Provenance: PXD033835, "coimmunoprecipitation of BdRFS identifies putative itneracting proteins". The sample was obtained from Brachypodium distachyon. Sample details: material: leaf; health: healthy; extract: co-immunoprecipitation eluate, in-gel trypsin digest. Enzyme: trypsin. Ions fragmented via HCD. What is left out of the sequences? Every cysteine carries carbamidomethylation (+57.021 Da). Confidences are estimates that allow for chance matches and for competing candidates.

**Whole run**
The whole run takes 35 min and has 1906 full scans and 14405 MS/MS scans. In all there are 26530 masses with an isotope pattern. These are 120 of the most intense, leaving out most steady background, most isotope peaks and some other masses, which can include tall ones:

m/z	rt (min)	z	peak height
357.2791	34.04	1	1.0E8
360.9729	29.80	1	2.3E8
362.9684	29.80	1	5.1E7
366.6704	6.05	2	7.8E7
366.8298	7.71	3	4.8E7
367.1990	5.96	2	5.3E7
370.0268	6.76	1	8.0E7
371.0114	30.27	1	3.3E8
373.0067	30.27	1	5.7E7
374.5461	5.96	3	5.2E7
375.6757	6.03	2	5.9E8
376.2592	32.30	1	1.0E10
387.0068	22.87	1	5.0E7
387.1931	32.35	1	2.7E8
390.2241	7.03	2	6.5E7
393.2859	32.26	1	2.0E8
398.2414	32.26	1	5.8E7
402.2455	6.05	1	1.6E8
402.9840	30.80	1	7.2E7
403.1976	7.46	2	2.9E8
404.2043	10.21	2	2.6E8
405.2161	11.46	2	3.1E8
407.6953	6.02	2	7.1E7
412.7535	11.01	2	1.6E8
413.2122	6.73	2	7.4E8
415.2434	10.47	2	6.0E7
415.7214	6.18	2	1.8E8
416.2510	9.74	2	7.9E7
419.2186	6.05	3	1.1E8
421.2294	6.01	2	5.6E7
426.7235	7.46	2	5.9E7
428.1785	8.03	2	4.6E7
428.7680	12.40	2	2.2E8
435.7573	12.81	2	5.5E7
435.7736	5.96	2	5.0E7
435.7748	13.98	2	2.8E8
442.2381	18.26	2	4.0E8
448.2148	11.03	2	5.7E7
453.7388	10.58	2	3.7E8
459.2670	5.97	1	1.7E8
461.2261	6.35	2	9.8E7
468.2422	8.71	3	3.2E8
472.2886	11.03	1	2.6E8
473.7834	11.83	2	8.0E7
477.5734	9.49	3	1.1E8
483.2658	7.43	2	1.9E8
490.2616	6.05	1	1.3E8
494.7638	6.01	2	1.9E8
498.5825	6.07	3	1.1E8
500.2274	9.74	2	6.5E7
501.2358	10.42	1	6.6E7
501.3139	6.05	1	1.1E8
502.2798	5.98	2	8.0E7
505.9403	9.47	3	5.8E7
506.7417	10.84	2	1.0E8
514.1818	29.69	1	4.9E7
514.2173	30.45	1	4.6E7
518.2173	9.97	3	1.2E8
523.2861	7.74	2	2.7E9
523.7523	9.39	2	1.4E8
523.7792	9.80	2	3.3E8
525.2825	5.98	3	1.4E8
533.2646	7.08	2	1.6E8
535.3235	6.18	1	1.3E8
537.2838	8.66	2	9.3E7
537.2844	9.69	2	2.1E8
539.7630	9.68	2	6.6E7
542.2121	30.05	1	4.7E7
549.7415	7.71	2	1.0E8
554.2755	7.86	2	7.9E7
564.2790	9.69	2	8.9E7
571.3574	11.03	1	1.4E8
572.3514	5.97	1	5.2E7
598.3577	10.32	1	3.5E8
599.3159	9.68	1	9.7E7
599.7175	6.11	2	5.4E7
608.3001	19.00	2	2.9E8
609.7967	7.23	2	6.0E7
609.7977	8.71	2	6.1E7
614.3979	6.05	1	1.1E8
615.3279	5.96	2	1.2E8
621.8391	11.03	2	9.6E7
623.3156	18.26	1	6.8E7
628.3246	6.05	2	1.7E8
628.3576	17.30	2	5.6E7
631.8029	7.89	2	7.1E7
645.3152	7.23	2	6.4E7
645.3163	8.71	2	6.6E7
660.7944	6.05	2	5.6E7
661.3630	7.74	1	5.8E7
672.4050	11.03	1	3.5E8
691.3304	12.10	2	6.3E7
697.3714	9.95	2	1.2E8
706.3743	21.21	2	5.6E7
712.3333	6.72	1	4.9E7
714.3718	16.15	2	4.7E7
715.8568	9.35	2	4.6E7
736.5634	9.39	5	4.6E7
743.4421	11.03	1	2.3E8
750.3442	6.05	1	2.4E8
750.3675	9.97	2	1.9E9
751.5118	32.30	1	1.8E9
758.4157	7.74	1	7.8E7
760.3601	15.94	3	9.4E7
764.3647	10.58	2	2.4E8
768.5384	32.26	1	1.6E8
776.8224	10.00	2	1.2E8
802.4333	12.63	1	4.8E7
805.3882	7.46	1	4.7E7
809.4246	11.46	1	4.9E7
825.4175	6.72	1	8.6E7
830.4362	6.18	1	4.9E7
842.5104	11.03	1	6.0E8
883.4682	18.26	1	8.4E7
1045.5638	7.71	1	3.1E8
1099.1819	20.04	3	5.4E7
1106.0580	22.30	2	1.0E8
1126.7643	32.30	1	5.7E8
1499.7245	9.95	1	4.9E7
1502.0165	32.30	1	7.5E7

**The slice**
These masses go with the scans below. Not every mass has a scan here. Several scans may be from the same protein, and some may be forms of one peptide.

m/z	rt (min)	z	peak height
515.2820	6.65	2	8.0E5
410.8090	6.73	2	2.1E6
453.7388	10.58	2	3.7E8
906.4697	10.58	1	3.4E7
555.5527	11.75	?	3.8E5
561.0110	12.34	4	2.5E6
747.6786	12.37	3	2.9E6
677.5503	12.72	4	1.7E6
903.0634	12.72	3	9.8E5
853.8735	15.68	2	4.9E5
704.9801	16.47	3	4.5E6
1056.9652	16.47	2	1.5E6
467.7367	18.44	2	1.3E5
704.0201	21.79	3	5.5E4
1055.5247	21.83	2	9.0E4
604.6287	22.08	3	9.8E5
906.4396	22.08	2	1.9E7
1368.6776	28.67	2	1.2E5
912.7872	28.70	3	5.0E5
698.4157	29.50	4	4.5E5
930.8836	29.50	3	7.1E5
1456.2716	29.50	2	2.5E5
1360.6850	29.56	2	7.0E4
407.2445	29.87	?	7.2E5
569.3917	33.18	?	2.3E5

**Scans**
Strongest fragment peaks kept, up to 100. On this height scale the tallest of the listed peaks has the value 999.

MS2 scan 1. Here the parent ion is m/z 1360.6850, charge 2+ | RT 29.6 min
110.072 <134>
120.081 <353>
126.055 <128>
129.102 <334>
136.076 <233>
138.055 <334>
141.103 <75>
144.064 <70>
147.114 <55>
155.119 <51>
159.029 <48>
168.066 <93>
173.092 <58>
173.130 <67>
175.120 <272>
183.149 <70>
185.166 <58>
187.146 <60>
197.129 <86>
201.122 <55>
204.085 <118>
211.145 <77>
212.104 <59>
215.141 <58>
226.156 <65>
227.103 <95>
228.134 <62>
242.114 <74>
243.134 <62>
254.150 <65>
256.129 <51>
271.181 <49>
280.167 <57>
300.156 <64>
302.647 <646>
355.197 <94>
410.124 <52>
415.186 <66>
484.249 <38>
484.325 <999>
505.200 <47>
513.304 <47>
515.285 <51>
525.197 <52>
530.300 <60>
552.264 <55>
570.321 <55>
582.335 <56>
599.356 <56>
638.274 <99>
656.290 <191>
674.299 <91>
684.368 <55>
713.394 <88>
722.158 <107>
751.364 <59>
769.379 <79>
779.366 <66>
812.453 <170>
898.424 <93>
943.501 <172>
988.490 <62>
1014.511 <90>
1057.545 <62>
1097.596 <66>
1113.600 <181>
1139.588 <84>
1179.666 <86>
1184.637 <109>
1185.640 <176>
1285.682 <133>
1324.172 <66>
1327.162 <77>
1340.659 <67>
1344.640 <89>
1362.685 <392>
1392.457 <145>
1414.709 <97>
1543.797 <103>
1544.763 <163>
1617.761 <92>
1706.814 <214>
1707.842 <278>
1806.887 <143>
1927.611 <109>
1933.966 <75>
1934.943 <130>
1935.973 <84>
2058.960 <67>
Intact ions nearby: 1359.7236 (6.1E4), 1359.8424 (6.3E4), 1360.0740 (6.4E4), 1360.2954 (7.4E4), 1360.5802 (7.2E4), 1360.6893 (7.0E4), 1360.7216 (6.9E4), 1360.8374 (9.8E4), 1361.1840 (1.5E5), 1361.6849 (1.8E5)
Assignments:
175.12: y1 +R
484.33: y4 +PVL
599.36: y5 +D
713.39: y6 +N
812.45: y7 +V
943.50: y8 +M
1113.60: y10 +GL
1184.64: y11 +A
1285.68: y12 +T
1414.71: y13 +E
1543.80: y14 +E
1706.81: y15 +Y
1933.97: y17 +QV
243.13: b2 +LE
300.16: b3 +G
415.19: b4 +D
674.30: b7 +SAT
1014.51: b10 +IQV
271.18: y2-NH3
582.34: y5-NH3
656.29: b7-H2O
769.38: b8-H2O
898.42: b9-NH3
215.14: a2
136.08: immonium Y
Candidates:
* LEGDSATIQVYEETAGLMVNDPVLR | very high

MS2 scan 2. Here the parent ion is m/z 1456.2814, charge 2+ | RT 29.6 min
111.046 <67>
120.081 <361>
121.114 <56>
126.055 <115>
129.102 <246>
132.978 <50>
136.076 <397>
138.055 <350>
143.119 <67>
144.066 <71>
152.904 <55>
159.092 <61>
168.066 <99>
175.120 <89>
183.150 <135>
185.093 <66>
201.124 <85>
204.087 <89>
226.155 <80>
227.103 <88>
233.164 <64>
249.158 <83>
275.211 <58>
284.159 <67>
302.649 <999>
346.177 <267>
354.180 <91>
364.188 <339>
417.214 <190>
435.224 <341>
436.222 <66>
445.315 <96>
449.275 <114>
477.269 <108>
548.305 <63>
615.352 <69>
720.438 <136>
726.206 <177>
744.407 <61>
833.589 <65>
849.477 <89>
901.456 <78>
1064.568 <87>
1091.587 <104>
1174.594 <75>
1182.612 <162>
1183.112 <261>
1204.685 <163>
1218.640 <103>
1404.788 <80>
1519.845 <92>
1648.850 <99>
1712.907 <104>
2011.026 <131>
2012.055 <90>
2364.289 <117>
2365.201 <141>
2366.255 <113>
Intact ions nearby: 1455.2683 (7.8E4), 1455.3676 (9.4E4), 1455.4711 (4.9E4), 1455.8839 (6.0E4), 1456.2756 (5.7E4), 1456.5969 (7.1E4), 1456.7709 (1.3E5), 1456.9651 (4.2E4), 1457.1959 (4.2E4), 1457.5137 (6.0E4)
Assignments:
275.21: y2 +KK
445.32: y4 +GI
720.44: y6 +FQ
849.48: y7 +E
1204.69: y10 +LEL
1404.79: y12 +TV
1519.85: y13 +D
2364.29: y21
1182.61: y21 2+
201.12: b2 +IS
364.19: b3 +Y
477.27: b4 +I
548.31: b5 +A
129.10: y1-H2O
346.18: b3-H2O
449.28: a4
435.22: internal SYIA
120.08: immonium F
136.08: immonium Y
1183.11: y21 2+ isotope
Candidates:
* ISYIAPAGQYSLQDTVLELEFQGIKK | high

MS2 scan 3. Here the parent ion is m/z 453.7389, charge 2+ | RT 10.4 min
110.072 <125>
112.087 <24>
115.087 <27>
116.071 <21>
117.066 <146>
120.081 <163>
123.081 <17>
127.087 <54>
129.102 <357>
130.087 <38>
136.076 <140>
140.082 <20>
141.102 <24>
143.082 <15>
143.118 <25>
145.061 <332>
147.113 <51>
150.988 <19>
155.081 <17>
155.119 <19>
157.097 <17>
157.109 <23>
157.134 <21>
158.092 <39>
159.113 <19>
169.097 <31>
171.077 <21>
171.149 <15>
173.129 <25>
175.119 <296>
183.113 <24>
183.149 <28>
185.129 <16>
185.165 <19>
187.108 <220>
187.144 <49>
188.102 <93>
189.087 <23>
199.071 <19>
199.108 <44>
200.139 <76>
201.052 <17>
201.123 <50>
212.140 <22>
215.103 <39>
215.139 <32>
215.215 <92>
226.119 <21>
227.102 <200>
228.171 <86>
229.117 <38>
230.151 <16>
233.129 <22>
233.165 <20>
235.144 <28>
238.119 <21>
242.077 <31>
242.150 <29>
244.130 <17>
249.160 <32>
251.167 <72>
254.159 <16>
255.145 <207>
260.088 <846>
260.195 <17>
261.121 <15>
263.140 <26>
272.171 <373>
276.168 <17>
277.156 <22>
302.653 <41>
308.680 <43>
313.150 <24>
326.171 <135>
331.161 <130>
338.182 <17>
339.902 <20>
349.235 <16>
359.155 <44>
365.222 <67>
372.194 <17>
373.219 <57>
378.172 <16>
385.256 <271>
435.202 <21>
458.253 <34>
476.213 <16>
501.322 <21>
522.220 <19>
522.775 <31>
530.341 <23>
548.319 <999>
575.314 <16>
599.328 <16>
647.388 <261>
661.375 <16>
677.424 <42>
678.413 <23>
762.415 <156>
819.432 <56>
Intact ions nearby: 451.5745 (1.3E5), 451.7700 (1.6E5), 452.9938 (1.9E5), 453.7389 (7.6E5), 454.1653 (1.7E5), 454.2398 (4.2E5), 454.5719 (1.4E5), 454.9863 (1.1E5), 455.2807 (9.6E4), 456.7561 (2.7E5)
Assignments:
175.12: y1 +R
272.17: y2 +P
385.26: y3 +I
548.32: y4 +Y
647.39: y5 +V
762.42: y6 +D
819.43: y7 +G
145.06: b2 +SG
260.09: b3 +D
359.16: b4 +V
522.22: b5 +Y
157.11: y1-H2O
158.09: y1-NH3
254.16: y2-H2O
255.15: y2-NH3
242.08: b3-H2O
117.07: a2
331.16: a4
187.11: internal DV-CO
215.10: internal DV
235.14: internal VY-CO
249.16: internal YI-CO
263.14: internal VY
277.16: internal YI
112.09: immonium R-NH3
136.08: immonium Y
Candidates:
* SGDVYIPR | very high

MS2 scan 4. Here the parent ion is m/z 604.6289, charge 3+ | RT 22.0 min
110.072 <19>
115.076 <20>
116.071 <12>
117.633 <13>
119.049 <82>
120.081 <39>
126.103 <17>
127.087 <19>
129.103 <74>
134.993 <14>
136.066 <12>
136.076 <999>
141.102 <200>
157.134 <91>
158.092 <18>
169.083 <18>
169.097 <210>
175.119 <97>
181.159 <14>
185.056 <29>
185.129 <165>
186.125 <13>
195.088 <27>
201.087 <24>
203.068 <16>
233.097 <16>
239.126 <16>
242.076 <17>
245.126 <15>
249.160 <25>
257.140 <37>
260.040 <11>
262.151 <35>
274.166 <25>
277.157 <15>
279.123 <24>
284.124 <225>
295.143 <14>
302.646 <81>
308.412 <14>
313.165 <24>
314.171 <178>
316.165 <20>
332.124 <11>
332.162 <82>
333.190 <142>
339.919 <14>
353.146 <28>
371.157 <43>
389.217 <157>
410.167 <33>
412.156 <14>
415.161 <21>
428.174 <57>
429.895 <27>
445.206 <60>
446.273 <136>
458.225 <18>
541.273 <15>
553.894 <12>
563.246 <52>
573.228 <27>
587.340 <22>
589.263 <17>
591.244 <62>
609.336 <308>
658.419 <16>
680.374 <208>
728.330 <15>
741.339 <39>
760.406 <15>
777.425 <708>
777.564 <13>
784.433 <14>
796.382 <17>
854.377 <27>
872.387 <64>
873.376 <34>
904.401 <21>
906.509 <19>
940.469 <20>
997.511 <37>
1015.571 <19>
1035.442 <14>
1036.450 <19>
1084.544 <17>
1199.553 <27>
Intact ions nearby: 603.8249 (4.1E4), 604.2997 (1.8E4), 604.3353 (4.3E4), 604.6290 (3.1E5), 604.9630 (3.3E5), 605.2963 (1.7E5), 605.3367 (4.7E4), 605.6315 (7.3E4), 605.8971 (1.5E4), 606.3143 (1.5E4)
Assignments:
175.12: y1 +R
262.15: y2 +S
333.19: y3 +A
446.27: y4 +L
609.34: y5 +Y
680.37: y6 +A
777.43: y7 +P
389.22: y7 2+
997.51: y9 +GY
1084.54: y10 +S
185.13: b2 +LA
314.17: b3 +E
728.33: b7
872.39: b9 +SG
1035.44: b10 +Y
158.09: y1-NH3
245.13: y2-NH3
316.17: y3-NH3
760.41: y7-NH3
741.34: y14-NH3 2+
854.38: b9-H2O
157.13: a2
141.10: internal PA-CO
169.10: internal PA
185.06: internal DS-H2O
201.09: internal AE
203.07: internal DS
249.16: internal YL-CO
277.16: internal YL
284.12: internal PAD
332.16: internal YPA
371.16: internal PADS
591.24: internal PADSGY
136.08: immonium Y
Candidates:
* LAEMPADSGYPAYLASR | very high

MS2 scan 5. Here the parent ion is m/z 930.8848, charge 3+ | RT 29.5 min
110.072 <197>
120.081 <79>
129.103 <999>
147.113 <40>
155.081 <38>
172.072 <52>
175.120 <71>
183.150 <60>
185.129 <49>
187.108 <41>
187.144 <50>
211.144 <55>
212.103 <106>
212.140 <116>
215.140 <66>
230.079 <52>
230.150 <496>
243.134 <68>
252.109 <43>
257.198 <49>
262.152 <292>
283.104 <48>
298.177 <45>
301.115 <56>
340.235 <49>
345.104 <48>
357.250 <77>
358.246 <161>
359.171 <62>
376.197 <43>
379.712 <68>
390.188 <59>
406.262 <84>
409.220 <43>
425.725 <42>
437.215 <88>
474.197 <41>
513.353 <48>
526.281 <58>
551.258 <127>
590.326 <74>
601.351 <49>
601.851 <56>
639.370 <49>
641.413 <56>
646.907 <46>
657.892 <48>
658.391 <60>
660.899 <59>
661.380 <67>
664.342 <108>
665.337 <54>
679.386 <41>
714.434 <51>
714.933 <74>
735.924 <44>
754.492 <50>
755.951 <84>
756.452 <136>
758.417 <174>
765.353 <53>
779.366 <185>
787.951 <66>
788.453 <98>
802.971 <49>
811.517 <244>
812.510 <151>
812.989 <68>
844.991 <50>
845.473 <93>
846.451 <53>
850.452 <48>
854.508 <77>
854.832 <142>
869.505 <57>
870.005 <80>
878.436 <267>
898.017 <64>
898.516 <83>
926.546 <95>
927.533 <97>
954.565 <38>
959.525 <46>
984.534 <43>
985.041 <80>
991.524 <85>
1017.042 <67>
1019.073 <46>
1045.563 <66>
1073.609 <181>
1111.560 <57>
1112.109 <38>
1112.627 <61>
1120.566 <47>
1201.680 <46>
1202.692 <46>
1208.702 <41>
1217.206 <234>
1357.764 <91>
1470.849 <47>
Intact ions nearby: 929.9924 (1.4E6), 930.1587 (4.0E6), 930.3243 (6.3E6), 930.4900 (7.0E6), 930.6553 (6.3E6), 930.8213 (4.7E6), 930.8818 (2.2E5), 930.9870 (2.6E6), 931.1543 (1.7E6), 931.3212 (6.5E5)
Assignments:
147.11: y1 +K
357.25: y3 +PL
513.35: y4 +R
641.41: y5 +Q
811.52: y7 +GI
406.26: y7 2+
926.55: y8 +D
1073.61: y9 +F
1357.76: y12 +GNI
679.39: y12 2+
1470.85: y13 +L
735.92: y13 2+
869.51: y16 2+ +PGI
898.02: y17 2+ +G
954.57: y18 2+ +L
1217.21: y23 2+
230.15: b2 +TK
358.25: b3 +K
754.49: b7
660.90: b13 2+
802.97: b16 2+ +LGN
1019.07: b20 2+
129.10: y1-H2O
212.14: b2-H2O
340.24: b3-H2O
1208.70: b23-H2O 2+
212.10: internal GPG
298.18: internal PLS
639.37: internal PLSVEL
120.08: immonium F
870.01: y16 2+ isotope
898.52: y17 2+ isotope
Candidates:
* TKKPLSVELGPGILGNIFDGIQRPLK | very high

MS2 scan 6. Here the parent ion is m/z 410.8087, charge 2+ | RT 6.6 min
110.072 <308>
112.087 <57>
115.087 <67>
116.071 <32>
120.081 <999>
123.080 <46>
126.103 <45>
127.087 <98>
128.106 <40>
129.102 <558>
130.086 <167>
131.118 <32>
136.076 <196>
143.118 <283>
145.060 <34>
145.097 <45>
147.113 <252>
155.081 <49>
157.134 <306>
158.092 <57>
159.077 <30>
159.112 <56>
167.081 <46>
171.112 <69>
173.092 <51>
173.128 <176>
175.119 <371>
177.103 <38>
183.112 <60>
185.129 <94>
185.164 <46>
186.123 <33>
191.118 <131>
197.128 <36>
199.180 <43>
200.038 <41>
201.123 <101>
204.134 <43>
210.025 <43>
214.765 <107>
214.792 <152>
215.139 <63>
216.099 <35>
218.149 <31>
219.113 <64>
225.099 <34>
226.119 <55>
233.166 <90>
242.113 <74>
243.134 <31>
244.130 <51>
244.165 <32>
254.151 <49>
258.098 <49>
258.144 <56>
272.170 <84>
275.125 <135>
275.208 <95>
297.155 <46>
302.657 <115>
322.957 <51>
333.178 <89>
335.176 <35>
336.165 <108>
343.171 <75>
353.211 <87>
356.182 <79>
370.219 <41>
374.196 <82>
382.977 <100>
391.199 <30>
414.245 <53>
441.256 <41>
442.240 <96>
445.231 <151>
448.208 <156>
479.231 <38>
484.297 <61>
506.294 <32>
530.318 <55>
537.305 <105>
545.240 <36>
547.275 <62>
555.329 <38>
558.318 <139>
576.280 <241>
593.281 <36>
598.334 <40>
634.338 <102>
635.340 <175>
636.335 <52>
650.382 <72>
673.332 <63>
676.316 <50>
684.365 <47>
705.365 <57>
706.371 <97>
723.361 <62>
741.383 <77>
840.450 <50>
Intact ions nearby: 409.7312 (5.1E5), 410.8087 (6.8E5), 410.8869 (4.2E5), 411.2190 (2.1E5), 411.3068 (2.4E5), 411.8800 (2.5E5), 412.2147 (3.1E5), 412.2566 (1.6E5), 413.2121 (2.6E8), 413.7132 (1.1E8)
Assignments: nothing assigned
Candidates: unknown

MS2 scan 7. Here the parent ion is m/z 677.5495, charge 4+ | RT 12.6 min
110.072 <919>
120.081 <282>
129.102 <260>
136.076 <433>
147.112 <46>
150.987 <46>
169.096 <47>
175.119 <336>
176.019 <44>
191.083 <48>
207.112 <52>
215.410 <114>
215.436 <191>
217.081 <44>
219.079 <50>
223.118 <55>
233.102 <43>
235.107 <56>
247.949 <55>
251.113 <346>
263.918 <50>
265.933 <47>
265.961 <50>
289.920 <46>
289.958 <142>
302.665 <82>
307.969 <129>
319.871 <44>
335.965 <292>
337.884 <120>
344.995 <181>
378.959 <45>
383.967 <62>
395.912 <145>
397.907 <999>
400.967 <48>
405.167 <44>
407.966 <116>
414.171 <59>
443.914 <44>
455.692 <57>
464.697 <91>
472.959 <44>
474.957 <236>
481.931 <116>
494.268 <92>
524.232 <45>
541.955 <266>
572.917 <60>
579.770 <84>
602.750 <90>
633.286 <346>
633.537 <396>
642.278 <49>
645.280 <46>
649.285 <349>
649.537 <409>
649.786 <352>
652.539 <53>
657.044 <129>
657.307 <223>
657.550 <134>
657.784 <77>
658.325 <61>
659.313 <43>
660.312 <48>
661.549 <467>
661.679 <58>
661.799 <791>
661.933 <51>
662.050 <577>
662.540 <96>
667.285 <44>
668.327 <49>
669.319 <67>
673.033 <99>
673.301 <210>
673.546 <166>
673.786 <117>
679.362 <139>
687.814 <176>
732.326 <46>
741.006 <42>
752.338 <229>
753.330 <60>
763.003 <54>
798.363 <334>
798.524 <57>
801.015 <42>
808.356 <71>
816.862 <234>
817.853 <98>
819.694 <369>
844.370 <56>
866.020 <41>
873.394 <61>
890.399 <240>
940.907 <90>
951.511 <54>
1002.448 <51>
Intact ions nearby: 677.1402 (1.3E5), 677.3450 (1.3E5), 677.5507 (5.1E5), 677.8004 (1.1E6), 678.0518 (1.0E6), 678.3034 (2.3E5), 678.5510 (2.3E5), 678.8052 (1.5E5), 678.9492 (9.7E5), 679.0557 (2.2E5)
Assignments:
175.12: y1 +R
494.27: y4 +GYV
873.39: y7 +SEY
1002.45: y8 +E
579.77: y9 2+ +R
687.81: y11 2+ +SE
752.34: y12 2+ +E
816.86: y13 2+ +E
890.40: y14 2+ +F
940.91: y15 2+ +T
819.69: y20 3+
649.29: y21 4+ +H
251.11: b2 +[Acetyl]-AH
414.17: b7 2+
464.70: b8 2+ +T
602.75: b10 2+ +FE
667.29: b11 2+ +E
808.36: y13-NH3 2+
233.10: b2-H2O
405.17: b7-H2O 2+
455.69: b8-H2O 2+
844.37: b14-H2O 2+
223.12: a2
661.55: parent-CH4SO 4+
673.03: parent-H2O 4+
673.30: parent-NH3 4+
110.07: immonium H
120.08: immonium F
136.08: immonium Y
649.54: y21 4+ isotope
649.79: y21 4+ 2nd isotope
661.80: parent-CH4SO 4+ isotope
662.05: parent-CH4SO 4+ 2nd isotope
673.55: parent-NH3 4+ isotope
Candidates:
* [Acetyl]-AHGDRM[Oxidation]TTFEESERESEYGYVR | very high

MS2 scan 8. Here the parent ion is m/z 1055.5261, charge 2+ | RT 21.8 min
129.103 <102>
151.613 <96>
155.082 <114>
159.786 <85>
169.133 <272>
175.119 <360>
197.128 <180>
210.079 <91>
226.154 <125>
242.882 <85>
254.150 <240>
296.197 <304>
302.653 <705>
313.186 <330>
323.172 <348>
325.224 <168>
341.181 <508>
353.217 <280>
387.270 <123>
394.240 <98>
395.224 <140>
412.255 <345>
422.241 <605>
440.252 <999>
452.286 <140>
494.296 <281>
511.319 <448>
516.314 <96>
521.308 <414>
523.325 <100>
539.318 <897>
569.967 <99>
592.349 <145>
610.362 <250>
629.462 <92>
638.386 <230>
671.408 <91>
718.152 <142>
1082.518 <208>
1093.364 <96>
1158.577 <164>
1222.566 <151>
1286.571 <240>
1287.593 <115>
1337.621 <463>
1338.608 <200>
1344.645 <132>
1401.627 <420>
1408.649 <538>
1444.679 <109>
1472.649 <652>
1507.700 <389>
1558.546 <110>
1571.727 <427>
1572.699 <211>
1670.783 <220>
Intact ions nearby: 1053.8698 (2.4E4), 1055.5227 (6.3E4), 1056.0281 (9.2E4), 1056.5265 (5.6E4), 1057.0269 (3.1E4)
Assignments:
175.12: y1 +R
387.27: y3 +LV
516.31: y4 +E
1082.52: y10
1472.65: y14
1571.73: y15 +V
1670.78: y16 +V
341.18: b4
440.25: b5 +V
539.32: b6 +V
638.39: b7 +V
1337.62: y13-CH4SO
1408.65: y14-CH4SO
323.17: b4-H2O
422.24: b5-H2O
521.31: b6-H2O
313.19: a4
412.26: a5
155.08: internal GP
169.13: internal PV-CO
197.13: internal PV
254.15: internal GPV
296.20: internal PVV
353.22: internal GPVV
Candidates:
* VSGPVVVADGM[Oxidation]GGAAM[Oxidation]YELVR | very high

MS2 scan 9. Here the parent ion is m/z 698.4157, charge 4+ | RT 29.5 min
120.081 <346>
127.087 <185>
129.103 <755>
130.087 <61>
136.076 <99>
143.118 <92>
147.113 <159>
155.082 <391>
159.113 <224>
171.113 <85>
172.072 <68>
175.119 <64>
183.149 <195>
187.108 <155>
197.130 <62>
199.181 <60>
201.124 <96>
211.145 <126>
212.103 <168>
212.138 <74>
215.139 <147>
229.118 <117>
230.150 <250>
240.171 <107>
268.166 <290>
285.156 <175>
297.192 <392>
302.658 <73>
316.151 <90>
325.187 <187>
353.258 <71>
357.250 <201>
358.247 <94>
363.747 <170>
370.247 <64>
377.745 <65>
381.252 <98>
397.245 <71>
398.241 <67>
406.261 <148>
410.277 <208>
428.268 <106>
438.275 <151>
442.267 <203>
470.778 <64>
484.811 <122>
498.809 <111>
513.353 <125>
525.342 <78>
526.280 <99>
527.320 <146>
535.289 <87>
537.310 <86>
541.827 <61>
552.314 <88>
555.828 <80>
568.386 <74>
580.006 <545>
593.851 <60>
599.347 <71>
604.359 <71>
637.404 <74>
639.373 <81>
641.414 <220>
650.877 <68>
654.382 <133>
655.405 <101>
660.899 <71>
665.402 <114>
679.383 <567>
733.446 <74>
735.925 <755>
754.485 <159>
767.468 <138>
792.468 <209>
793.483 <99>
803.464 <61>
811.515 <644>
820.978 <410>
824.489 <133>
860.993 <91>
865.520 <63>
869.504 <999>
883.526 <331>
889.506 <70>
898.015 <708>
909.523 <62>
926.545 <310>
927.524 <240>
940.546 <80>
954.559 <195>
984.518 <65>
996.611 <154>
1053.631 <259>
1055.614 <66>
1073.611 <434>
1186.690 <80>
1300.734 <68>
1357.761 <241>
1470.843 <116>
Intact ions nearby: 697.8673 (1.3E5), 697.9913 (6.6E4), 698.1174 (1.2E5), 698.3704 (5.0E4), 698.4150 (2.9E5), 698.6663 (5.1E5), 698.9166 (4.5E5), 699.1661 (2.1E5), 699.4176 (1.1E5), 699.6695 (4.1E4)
Same neutral mass as scan 5, in a different charge state and at about the same time. Shared peaks include that scan's y9, y12, y12 2+, y13, y13 2+, y16 2+, y17 2+ and y18 2+.
Assignments:
147.11: y1 +K
357.25: y3 +PL
513.35: y4 +R
641.41: y5 +Q
811.52: y7 +GI
406.26: y7 2+
926.55: y8 +D
1073.61: y9 +F
537.31: y9 2+
1186.69: y10 +I
593.85: y10 2+
1300.73: y11 +N
650.88: y11 2+
1357.76: y12 +G
679.38: y12 2+
1470.84: y13 +L
735.93: y13 2+
792.47: y14 2+ +I
820.98: y15 2+ +G
869.50: y16 2+ +P
580.01: y16 3+
898.02: y17 2+ +G
954.56: y18 2+ +L
230.15: b2 +TK
358.25: b3 +K
568.39: b5 +PL
754.49: b7 +SV
377.75: b7 2+
883.53: b8 +E
442.27: b8 2+
996.61: b9 +L
498.81: b9 2+
1053.63: b10 +G
527.32: b10 2+
604.36: b12 2+ +PG
660.90: b13 2+ +I
129.10: y1-H2O
130.09: y1-NH3
909.52: y8-NH3
860.99: y16-NH3 2+
889.51: y17-NH3 2+
212.14: b2-H2O
171.11: b3-NH3 2+
438.28: b4-NH3
637.40: b6-H2O
865.52: b8-H2O
127.09: internal GP-CO
155.08: internal GP
159.11: internal SV-CO
172.07: internal GN
183.15: internal PL-CO
187.11: internal SV
201.12: internal LS
211.15: internal PL
212.10: internal GPG
229.12: internal VE
268.17: internal LGP
285.16: internal LGN
316.15: internal SVE
325.19: internal LGPG
381.25: internal PGIL
397.25: internal PLSV
398.24: internal ILGN
552.31: internal PGILGN
639.37: internal PLSVEL
120.08: immonium F
Candidates:
* TKKPLSVELGPGILGNIFDGIQRPLK | very high

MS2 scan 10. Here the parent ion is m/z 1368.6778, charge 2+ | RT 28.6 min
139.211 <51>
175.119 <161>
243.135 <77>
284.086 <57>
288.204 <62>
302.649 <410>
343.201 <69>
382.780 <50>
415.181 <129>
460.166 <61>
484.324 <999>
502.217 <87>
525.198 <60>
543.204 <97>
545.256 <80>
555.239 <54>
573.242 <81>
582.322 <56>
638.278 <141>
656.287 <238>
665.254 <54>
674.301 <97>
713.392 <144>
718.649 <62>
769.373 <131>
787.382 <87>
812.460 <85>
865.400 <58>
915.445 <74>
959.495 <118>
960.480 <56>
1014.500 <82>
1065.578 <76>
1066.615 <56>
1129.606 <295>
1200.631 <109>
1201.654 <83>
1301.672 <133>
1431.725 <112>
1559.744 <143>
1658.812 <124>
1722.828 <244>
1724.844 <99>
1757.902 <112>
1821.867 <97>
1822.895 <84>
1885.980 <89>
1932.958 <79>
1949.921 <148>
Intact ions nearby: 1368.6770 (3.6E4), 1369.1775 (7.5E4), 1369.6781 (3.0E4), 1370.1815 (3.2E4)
Against scan 1, the neutral mass is about 15.99 Da heavier. Recurring here: that scan's b2, b4, b7, b10, y1, y4, y6 and y7. Moved by the same mass: that scan's y8 to 959.50, y10 to 1129.61, y11 to 1200.63, y12 to 1301.67, y15 to 1722.83.
Assignments:
175.12: y1 +R
288.20: y2 +L
484.32: y4 +PV
713.39: y6 +ND
812.46: y7 +V
959.50: y8 +M[Oxidation]
1129.61: y10 +GL
1200.63: y11 +A
1301.67: y12 +T
1559.74: y14 +EE
1722.83: y15 +Y
243.14: b2 +LE
415.18: b4 +GD
502.22: b5 +S
573.24: b6 +A
674.30: b7 +T
787.38: b8 +I
915.45: b9 +Q
1014.50: b10 +V
582.32: y5-NH3
1757.90: y16-CH4SO
1932.96: y17-NH3
555.24: b6-H2O
656.29: b7-H2O
769.37: b8-H2O
545.26: a6
Candidates:
* LEGDSATIQVYEETAGLM[Oxidation]VNDPVLR | very high

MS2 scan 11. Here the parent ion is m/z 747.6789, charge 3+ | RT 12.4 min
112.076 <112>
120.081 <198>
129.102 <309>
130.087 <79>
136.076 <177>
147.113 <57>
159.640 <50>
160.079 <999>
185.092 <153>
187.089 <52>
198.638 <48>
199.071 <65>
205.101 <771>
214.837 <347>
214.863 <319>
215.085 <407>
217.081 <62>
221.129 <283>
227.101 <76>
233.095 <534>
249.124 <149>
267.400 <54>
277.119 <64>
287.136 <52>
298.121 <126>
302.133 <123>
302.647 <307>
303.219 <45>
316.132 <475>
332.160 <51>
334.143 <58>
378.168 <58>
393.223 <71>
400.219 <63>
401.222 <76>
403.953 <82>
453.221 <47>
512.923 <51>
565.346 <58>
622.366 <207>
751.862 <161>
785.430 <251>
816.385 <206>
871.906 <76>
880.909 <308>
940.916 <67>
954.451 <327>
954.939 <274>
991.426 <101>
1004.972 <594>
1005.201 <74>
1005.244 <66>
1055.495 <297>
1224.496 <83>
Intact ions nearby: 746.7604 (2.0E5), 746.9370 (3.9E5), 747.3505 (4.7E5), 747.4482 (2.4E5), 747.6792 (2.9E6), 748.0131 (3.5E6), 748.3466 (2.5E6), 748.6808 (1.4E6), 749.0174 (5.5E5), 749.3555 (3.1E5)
Assignments:
147.11: y1 +K
303.22: y2 +R
565.35: y4 +YV
622.37: y5 +G
785.43: y6 +Y
393.22: y6 2+
751.86: y12 2+
816.39: y13 2+ +E
880.91: y14 2+ +E
954.45: y15 2+ +F
1004.97: y16 2+ +T
1055.50: y17 2+ +T
233.10: b2 +MT
334.14: b3 +T
129.10: y1-H2O
130.09: y1-NH3
871.91: y14-H2O 2+
215.09: b2-H2O
316.13: b3-H2O
205.10: a2
199.07: internal ES-H2O
217.08: internal ES
221.13: internal TF-CO
249.12: internal TF
277.12: internal FE
378.17: internal TFE
120.08: immonium F
136.08: immonium Y
Candidates:
* MTTFEESERESEYGYVRK | very high

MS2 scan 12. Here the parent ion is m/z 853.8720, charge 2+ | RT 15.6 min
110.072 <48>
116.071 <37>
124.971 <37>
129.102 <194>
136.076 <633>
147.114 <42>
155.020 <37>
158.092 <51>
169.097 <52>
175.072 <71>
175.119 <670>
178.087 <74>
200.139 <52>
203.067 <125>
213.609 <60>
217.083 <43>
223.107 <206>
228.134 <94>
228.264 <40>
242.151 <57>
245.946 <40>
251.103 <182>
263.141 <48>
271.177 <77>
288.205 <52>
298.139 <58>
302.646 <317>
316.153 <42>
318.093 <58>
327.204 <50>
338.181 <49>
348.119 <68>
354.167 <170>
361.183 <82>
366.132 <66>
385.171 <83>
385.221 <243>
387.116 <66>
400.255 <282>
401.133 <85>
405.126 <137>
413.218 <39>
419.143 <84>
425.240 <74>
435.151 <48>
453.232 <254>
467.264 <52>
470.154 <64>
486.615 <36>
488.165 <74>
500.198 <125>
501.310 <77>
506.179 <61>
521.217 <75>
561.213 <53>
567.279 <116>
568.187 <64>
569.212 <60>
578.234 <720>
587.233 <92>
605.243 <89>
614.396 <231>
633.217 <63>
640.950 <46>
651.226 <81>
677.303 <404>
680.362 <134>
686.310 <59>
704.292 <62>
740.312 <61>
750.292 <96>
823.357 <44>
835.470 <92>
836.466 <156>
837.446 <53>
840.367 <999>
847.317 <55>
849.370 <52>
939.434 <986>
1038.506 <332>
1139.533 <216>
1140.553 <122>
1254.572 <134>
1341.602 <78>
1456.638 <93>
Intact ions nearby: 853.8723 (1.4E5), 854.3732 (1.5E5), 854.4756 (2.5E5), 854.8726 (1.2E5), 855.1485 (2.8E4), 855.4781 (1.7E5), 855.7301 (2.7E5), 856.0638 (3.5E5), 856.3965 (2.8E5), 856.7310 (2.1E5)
Assignments:
175.12: y1 +R
361.18: y3 +GE
521.22: y4 +C
578.23: y5 +G
677.30: y6 +V
840.37: y7 +Y
939.43: y8 +V
1038.51: y9 +V
1254.57: y11 +DT
1341.60: y12 +S
1456.64: y13 +N[Deamidated]
251.10: b2 +YS
366.13: b3 +N[Deamidated]
568.19: b5 +SD
158.09: y1-NH3
561.21: y5-NH3
348.12: b3-H2O
435.15: b4-H2O
651.23: b6-H2O
750.29: b7-H2O
849.37: b8-H2O
223.11: a2
175.07: internal SN[Deamidated]-CO
203.07: internal SN[Deamidated]
217.08: internal DT
263.14: internal VY
298.14: internal DTV-H2O
316.15: internal DTV
318.09: internal N[Deamidated]SD
405.13: internal SN[Deamidated]SD
419.14: internal N[Deamidated]SDT
136.08: immonium Y
Candidates:
* YSN[Deamidated]SDTVVYVGCGER | very high

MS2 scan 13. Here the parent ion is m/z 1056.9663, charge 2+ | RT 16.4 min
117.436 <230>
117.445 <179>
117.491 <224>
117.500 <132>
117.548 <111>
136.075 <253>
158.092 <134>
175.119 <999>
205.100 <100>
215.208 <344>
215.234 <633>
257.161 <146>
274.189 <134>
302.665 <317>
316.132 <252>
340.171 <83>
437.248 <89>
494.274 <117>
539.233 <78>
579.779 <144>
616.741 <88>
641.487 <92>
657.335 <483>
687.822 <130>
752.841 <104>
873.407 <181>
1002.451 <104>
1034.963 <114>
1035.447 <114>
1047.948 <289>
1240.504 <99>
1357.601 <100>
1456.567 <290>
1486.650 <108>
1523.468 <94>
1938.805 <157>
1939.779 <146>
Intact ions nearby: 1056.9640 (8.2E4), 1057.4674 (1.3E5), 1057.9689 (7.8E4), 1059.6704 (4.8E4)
Against scan 11, the neutral mass is about 128.10 Da lighter. Shifted by that mass, divided by the ion's charge: that scan's y2 to 175.12 (y1 here), y4 to 437.25 (y3 here), y5 to 494.27 (y4 here), y6 to 657.34 (y5 here), y12 2+ to 687.82 (y11 2+ here).
Assignments:
175.12: y1 +R
274.19: y2 +V
437.25: y3 +Y
494.27: y4 +G
657.34: y5 +Y
873.41: y7 +SE
1002.45: y8 +E
579.78: y9 2+ +R
687.82: y11 2+ +SE
1240.50: b10
1456.57: b12 +SE
1938.81: b16
158.09: y1-NH3
257.16: y2-NH3
1357.60: y11-NH3
1486.65: y12-NH3
316.13: b3-H2O
205.10: a2
1047.95: parent-H2O 2+
136.08: immonium Y
Candidates:
* MTTFEESERESEYGYVR | very high

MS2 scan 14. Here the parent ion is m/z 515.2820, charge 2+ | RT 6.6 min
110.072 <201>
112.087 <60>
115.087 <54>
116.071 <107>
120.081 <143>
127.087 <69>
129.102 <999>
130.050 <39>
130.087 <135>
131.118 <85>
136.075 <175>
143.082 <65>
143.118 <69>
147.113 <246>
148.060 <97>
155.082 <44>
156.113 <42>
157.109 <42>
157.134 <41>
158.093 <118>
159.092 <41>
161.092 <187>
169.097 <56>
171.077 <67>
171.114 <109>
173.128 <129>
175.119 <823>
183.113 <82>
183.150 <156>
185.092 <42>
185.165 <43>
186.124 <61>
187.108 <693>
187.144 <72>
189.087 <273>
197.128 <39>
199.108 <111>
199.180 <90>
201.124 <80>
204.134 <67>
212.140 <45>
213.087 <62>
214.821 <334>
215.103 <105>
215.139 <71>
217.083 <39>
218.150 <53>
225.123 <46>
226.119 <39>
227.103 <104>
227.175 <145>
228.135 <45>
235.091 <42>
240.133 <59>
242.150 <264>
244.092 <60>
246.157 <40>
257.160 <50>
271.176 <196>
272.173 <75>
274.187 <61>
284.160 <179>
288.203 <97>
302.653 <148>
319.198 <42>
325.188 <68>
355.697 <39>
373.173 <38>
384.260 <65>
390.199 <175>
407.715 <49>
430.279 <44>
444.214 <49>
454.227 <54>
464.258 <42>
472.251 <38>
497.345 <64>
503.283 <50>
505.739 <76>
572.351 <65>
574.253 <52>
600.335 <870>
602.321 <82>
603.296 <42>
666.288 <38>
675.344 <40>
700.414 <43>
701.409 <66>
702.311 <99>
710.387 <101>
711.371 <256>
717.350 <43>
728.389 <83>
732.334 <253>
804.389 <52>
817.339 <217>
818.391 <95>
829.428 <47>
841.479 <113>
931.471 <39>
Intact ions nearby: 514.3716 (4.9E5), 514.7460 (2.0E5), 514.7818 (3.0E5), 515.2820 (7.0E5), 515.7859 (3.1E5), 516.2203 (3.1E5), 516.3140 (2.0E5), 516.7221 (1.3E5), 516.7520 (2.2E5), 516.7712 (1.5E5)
Assignments:
147.11: y1 +K
390.20: y3 +NE
503.28: y4 +I
600.34: y5 +P
728.39: y6 +Q
841.48: y7 +I
189.09: b2 +TS
129.10: y1-H2O
130.09: y1-NH3
373.17: y3-NH3
710.39: y6-H2O
711.37: y6-NH3
355.70: y6-H2O 2+
171.08: b2-H2O
284.16: b3-H2O
161.09: a2
325.19: internal PIN
454.23: internal PINE
Candidates:
* TSIQPINEK | very high

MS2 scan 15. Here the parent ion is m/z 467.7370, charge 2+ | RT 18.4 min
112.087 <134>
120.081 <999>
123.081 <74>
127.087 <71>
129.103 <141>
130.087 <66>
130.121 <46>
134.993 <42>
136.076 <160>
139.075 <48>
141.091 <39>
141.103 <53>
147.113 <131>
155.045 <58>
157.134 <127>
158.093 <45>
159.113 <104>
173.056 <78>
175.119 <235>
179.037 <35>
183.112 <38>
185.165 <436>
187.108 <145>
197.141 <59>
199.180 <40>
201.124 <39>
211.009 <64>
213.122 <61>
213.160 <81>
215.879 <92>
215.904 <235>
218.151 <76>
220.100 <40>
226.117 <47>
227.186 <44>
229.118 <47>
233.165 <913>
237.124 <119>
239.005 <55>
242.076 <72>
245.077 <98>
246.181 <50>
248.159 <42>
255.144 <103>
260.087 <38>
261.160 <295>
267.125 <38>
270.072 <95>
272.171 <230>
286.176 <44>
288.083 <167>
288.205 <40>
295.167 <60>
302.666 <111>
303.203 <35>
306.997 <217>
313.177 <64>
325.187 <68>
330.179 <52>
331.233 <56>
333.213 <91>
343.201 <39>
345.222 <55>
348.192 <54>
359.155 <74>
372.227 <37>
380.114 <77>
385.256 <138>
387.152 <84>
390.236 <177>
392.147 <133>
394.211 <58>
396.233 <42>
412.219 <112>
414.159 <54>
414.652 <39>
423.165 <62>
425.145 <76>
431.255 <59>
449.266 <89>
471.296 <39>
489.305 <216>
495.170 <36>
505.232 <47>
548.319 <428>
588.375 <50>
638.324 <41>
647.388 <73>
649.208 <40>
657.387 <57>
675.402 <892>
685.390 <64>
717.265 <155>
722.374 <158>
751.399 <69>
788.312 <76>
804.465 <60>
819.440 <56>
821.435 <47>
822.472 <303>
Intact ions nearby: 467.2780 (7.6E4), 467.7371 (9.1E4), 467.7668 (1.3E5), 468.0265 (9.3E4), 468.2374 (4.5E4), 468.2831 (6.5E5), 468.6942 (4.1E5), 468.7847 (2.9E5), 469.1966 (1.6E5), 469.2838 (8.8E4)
Against scan 3, the neutral mass is about 28.00 Da heavier. Shared peaks include scan 3's y1, y2, y3, y4, y5 and y7. Shifted by that mass: scan 3's b2 to 173.06, b3 to 288.08, b4 to 387.15.
Assignments:
175.12: y1 +R
272.17: y2 +P
385.26: y3 +I
548.32: y4 +Y
647.39: y5 +V
819.44: y7 +GD
173.06: b2 +S[Formyl]G
288.08: b3 +D
387.15: b4 +V
158.09: y1-NH3
255.14: y2-NH3
155.05: b2-H2O
270.07: b3-H2O
260.09: a3
359.16: a4
112.09: immonium R-NH3
136.08: immonium Y
Candidates:
* S[Formyl]GDVYIPR | moderate
* [Formyl]-SGDVYIPR | very low

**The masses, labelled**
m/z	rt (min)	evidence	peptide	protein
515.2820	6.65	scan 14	TSIQPINEK	Uncharacterized protein (A0A0Q3EBA7)
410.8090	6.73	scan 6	unknown	-
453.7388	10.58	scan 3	SGDVYIPR	V-type proton ATPase catalytic subunit A (I1GVU2)
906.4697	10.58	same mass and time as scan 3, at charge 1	SGDVYIPR	V-type proton ATPase catalytic subunit A (I1GVU2)
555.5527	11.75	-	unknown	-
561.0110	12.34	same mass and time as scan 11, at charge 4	MTTFEESERESEYGYVRK	V-type proton ATPase catalytic subunit A (I1GVU2)
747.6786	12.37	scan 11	MTTFEESERESEYGYVRK	V-type proton ATPase catalytic subunit A (I1GVU2)
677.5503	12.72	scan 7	[Acetyl]-AHGDRM[Oxidation]TTFEESERESEYGYVR	V-type proton ATPase catalytic subunit A (I1GVU2)
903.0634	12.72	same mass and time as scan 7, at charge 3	[Acetyl]-AHGDRM[Oxidation]TTFEESERESEYGYVR	V-type proton ATPase catalytic subunit A (I1GVU2)
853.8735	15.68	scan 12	YSN[Deamidated]SDTVVYVGCGER	V-type proton ATPase catalytic subunit A (I1GVU2)
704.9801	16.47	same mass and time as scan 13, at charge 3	MTTFEESERESEYGYVR	V-type proton ATPase catalytic subunit A (I1GVU2)
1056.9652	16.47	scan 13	MTTFEESERESEYGYVR	V-type proton ATPase catalytic subunit A (I1GVU2)
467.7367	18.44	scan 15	S[Formyl]GDVYIPR (site uncertain)	V-type proton ATPase catalytic subunit A (I1GVU2)
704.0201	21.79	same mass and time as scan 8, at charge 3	VSGPVVVADGM[Oxidation]GGAAM[Oxidation]YELVR	V-type proton ATPase catalytic subunit A (I1GVU2)
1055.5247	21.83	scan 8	VSGPVVVADGM[Oxidation]GGAAM[Oxidation]YELVR	V-type proton ATPase catalytic subunit A (I1GVU2)
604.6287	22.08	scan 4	LAEMPADSGYPAYLASR	V-type proton ATPase catalytic subunit A (I1GVU2)
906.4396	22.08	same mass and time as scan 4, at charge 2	LAEMPADSGYPAYLASR	V-type proton ATPase catalytic subunit A (I1GVU2)
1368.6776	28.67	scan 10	LEGDSATIQVYEETAGLM[Oxidation]VNDPVLR	V-type proton ATPase catalytic subunit A (I1GVU2)
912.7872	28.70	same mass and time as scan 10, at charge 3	LEGDSATIQVYEETAGLM[Oxidation]VNDPVLR	V-type proton ATPase catalytic subunit A (I1GVU2)
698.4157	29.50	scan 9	TKKPLSVELGPGILGNIFDGIQRPLK	V-type proton ATPase catalytic subunit A (I1GVU2)
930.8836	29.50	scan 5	TKKPLSVELGPGILGNIFDGIQRPLK	V-type proton ATPase catalytic subunit A (I1GVU2)
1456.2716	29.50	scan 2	ISYIAPAGQYSLQDTVLELEFQGIKK	V-type proton ATPase catalytic subunit A (I1GVU2)
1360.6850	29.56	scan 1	LEGDSATIQVYEETAGLMVNDPVLR	V-type proton ATPase catalytic subunit A (I1GVU2)
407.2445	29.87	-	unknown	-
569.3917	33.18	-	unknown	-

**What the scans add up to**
- Scans 1, 2, 3, 4, 5, 7, 8, 9, 10, 11, 12, 13 and 15: 10 peptides of V-type proton ATPase catalytic subunit A (LOC100842214, I1GVU2). These scans cover residues 2-45, 58-108, 114-121, 176-201, 266-280 and 366-382 of its 621 residues.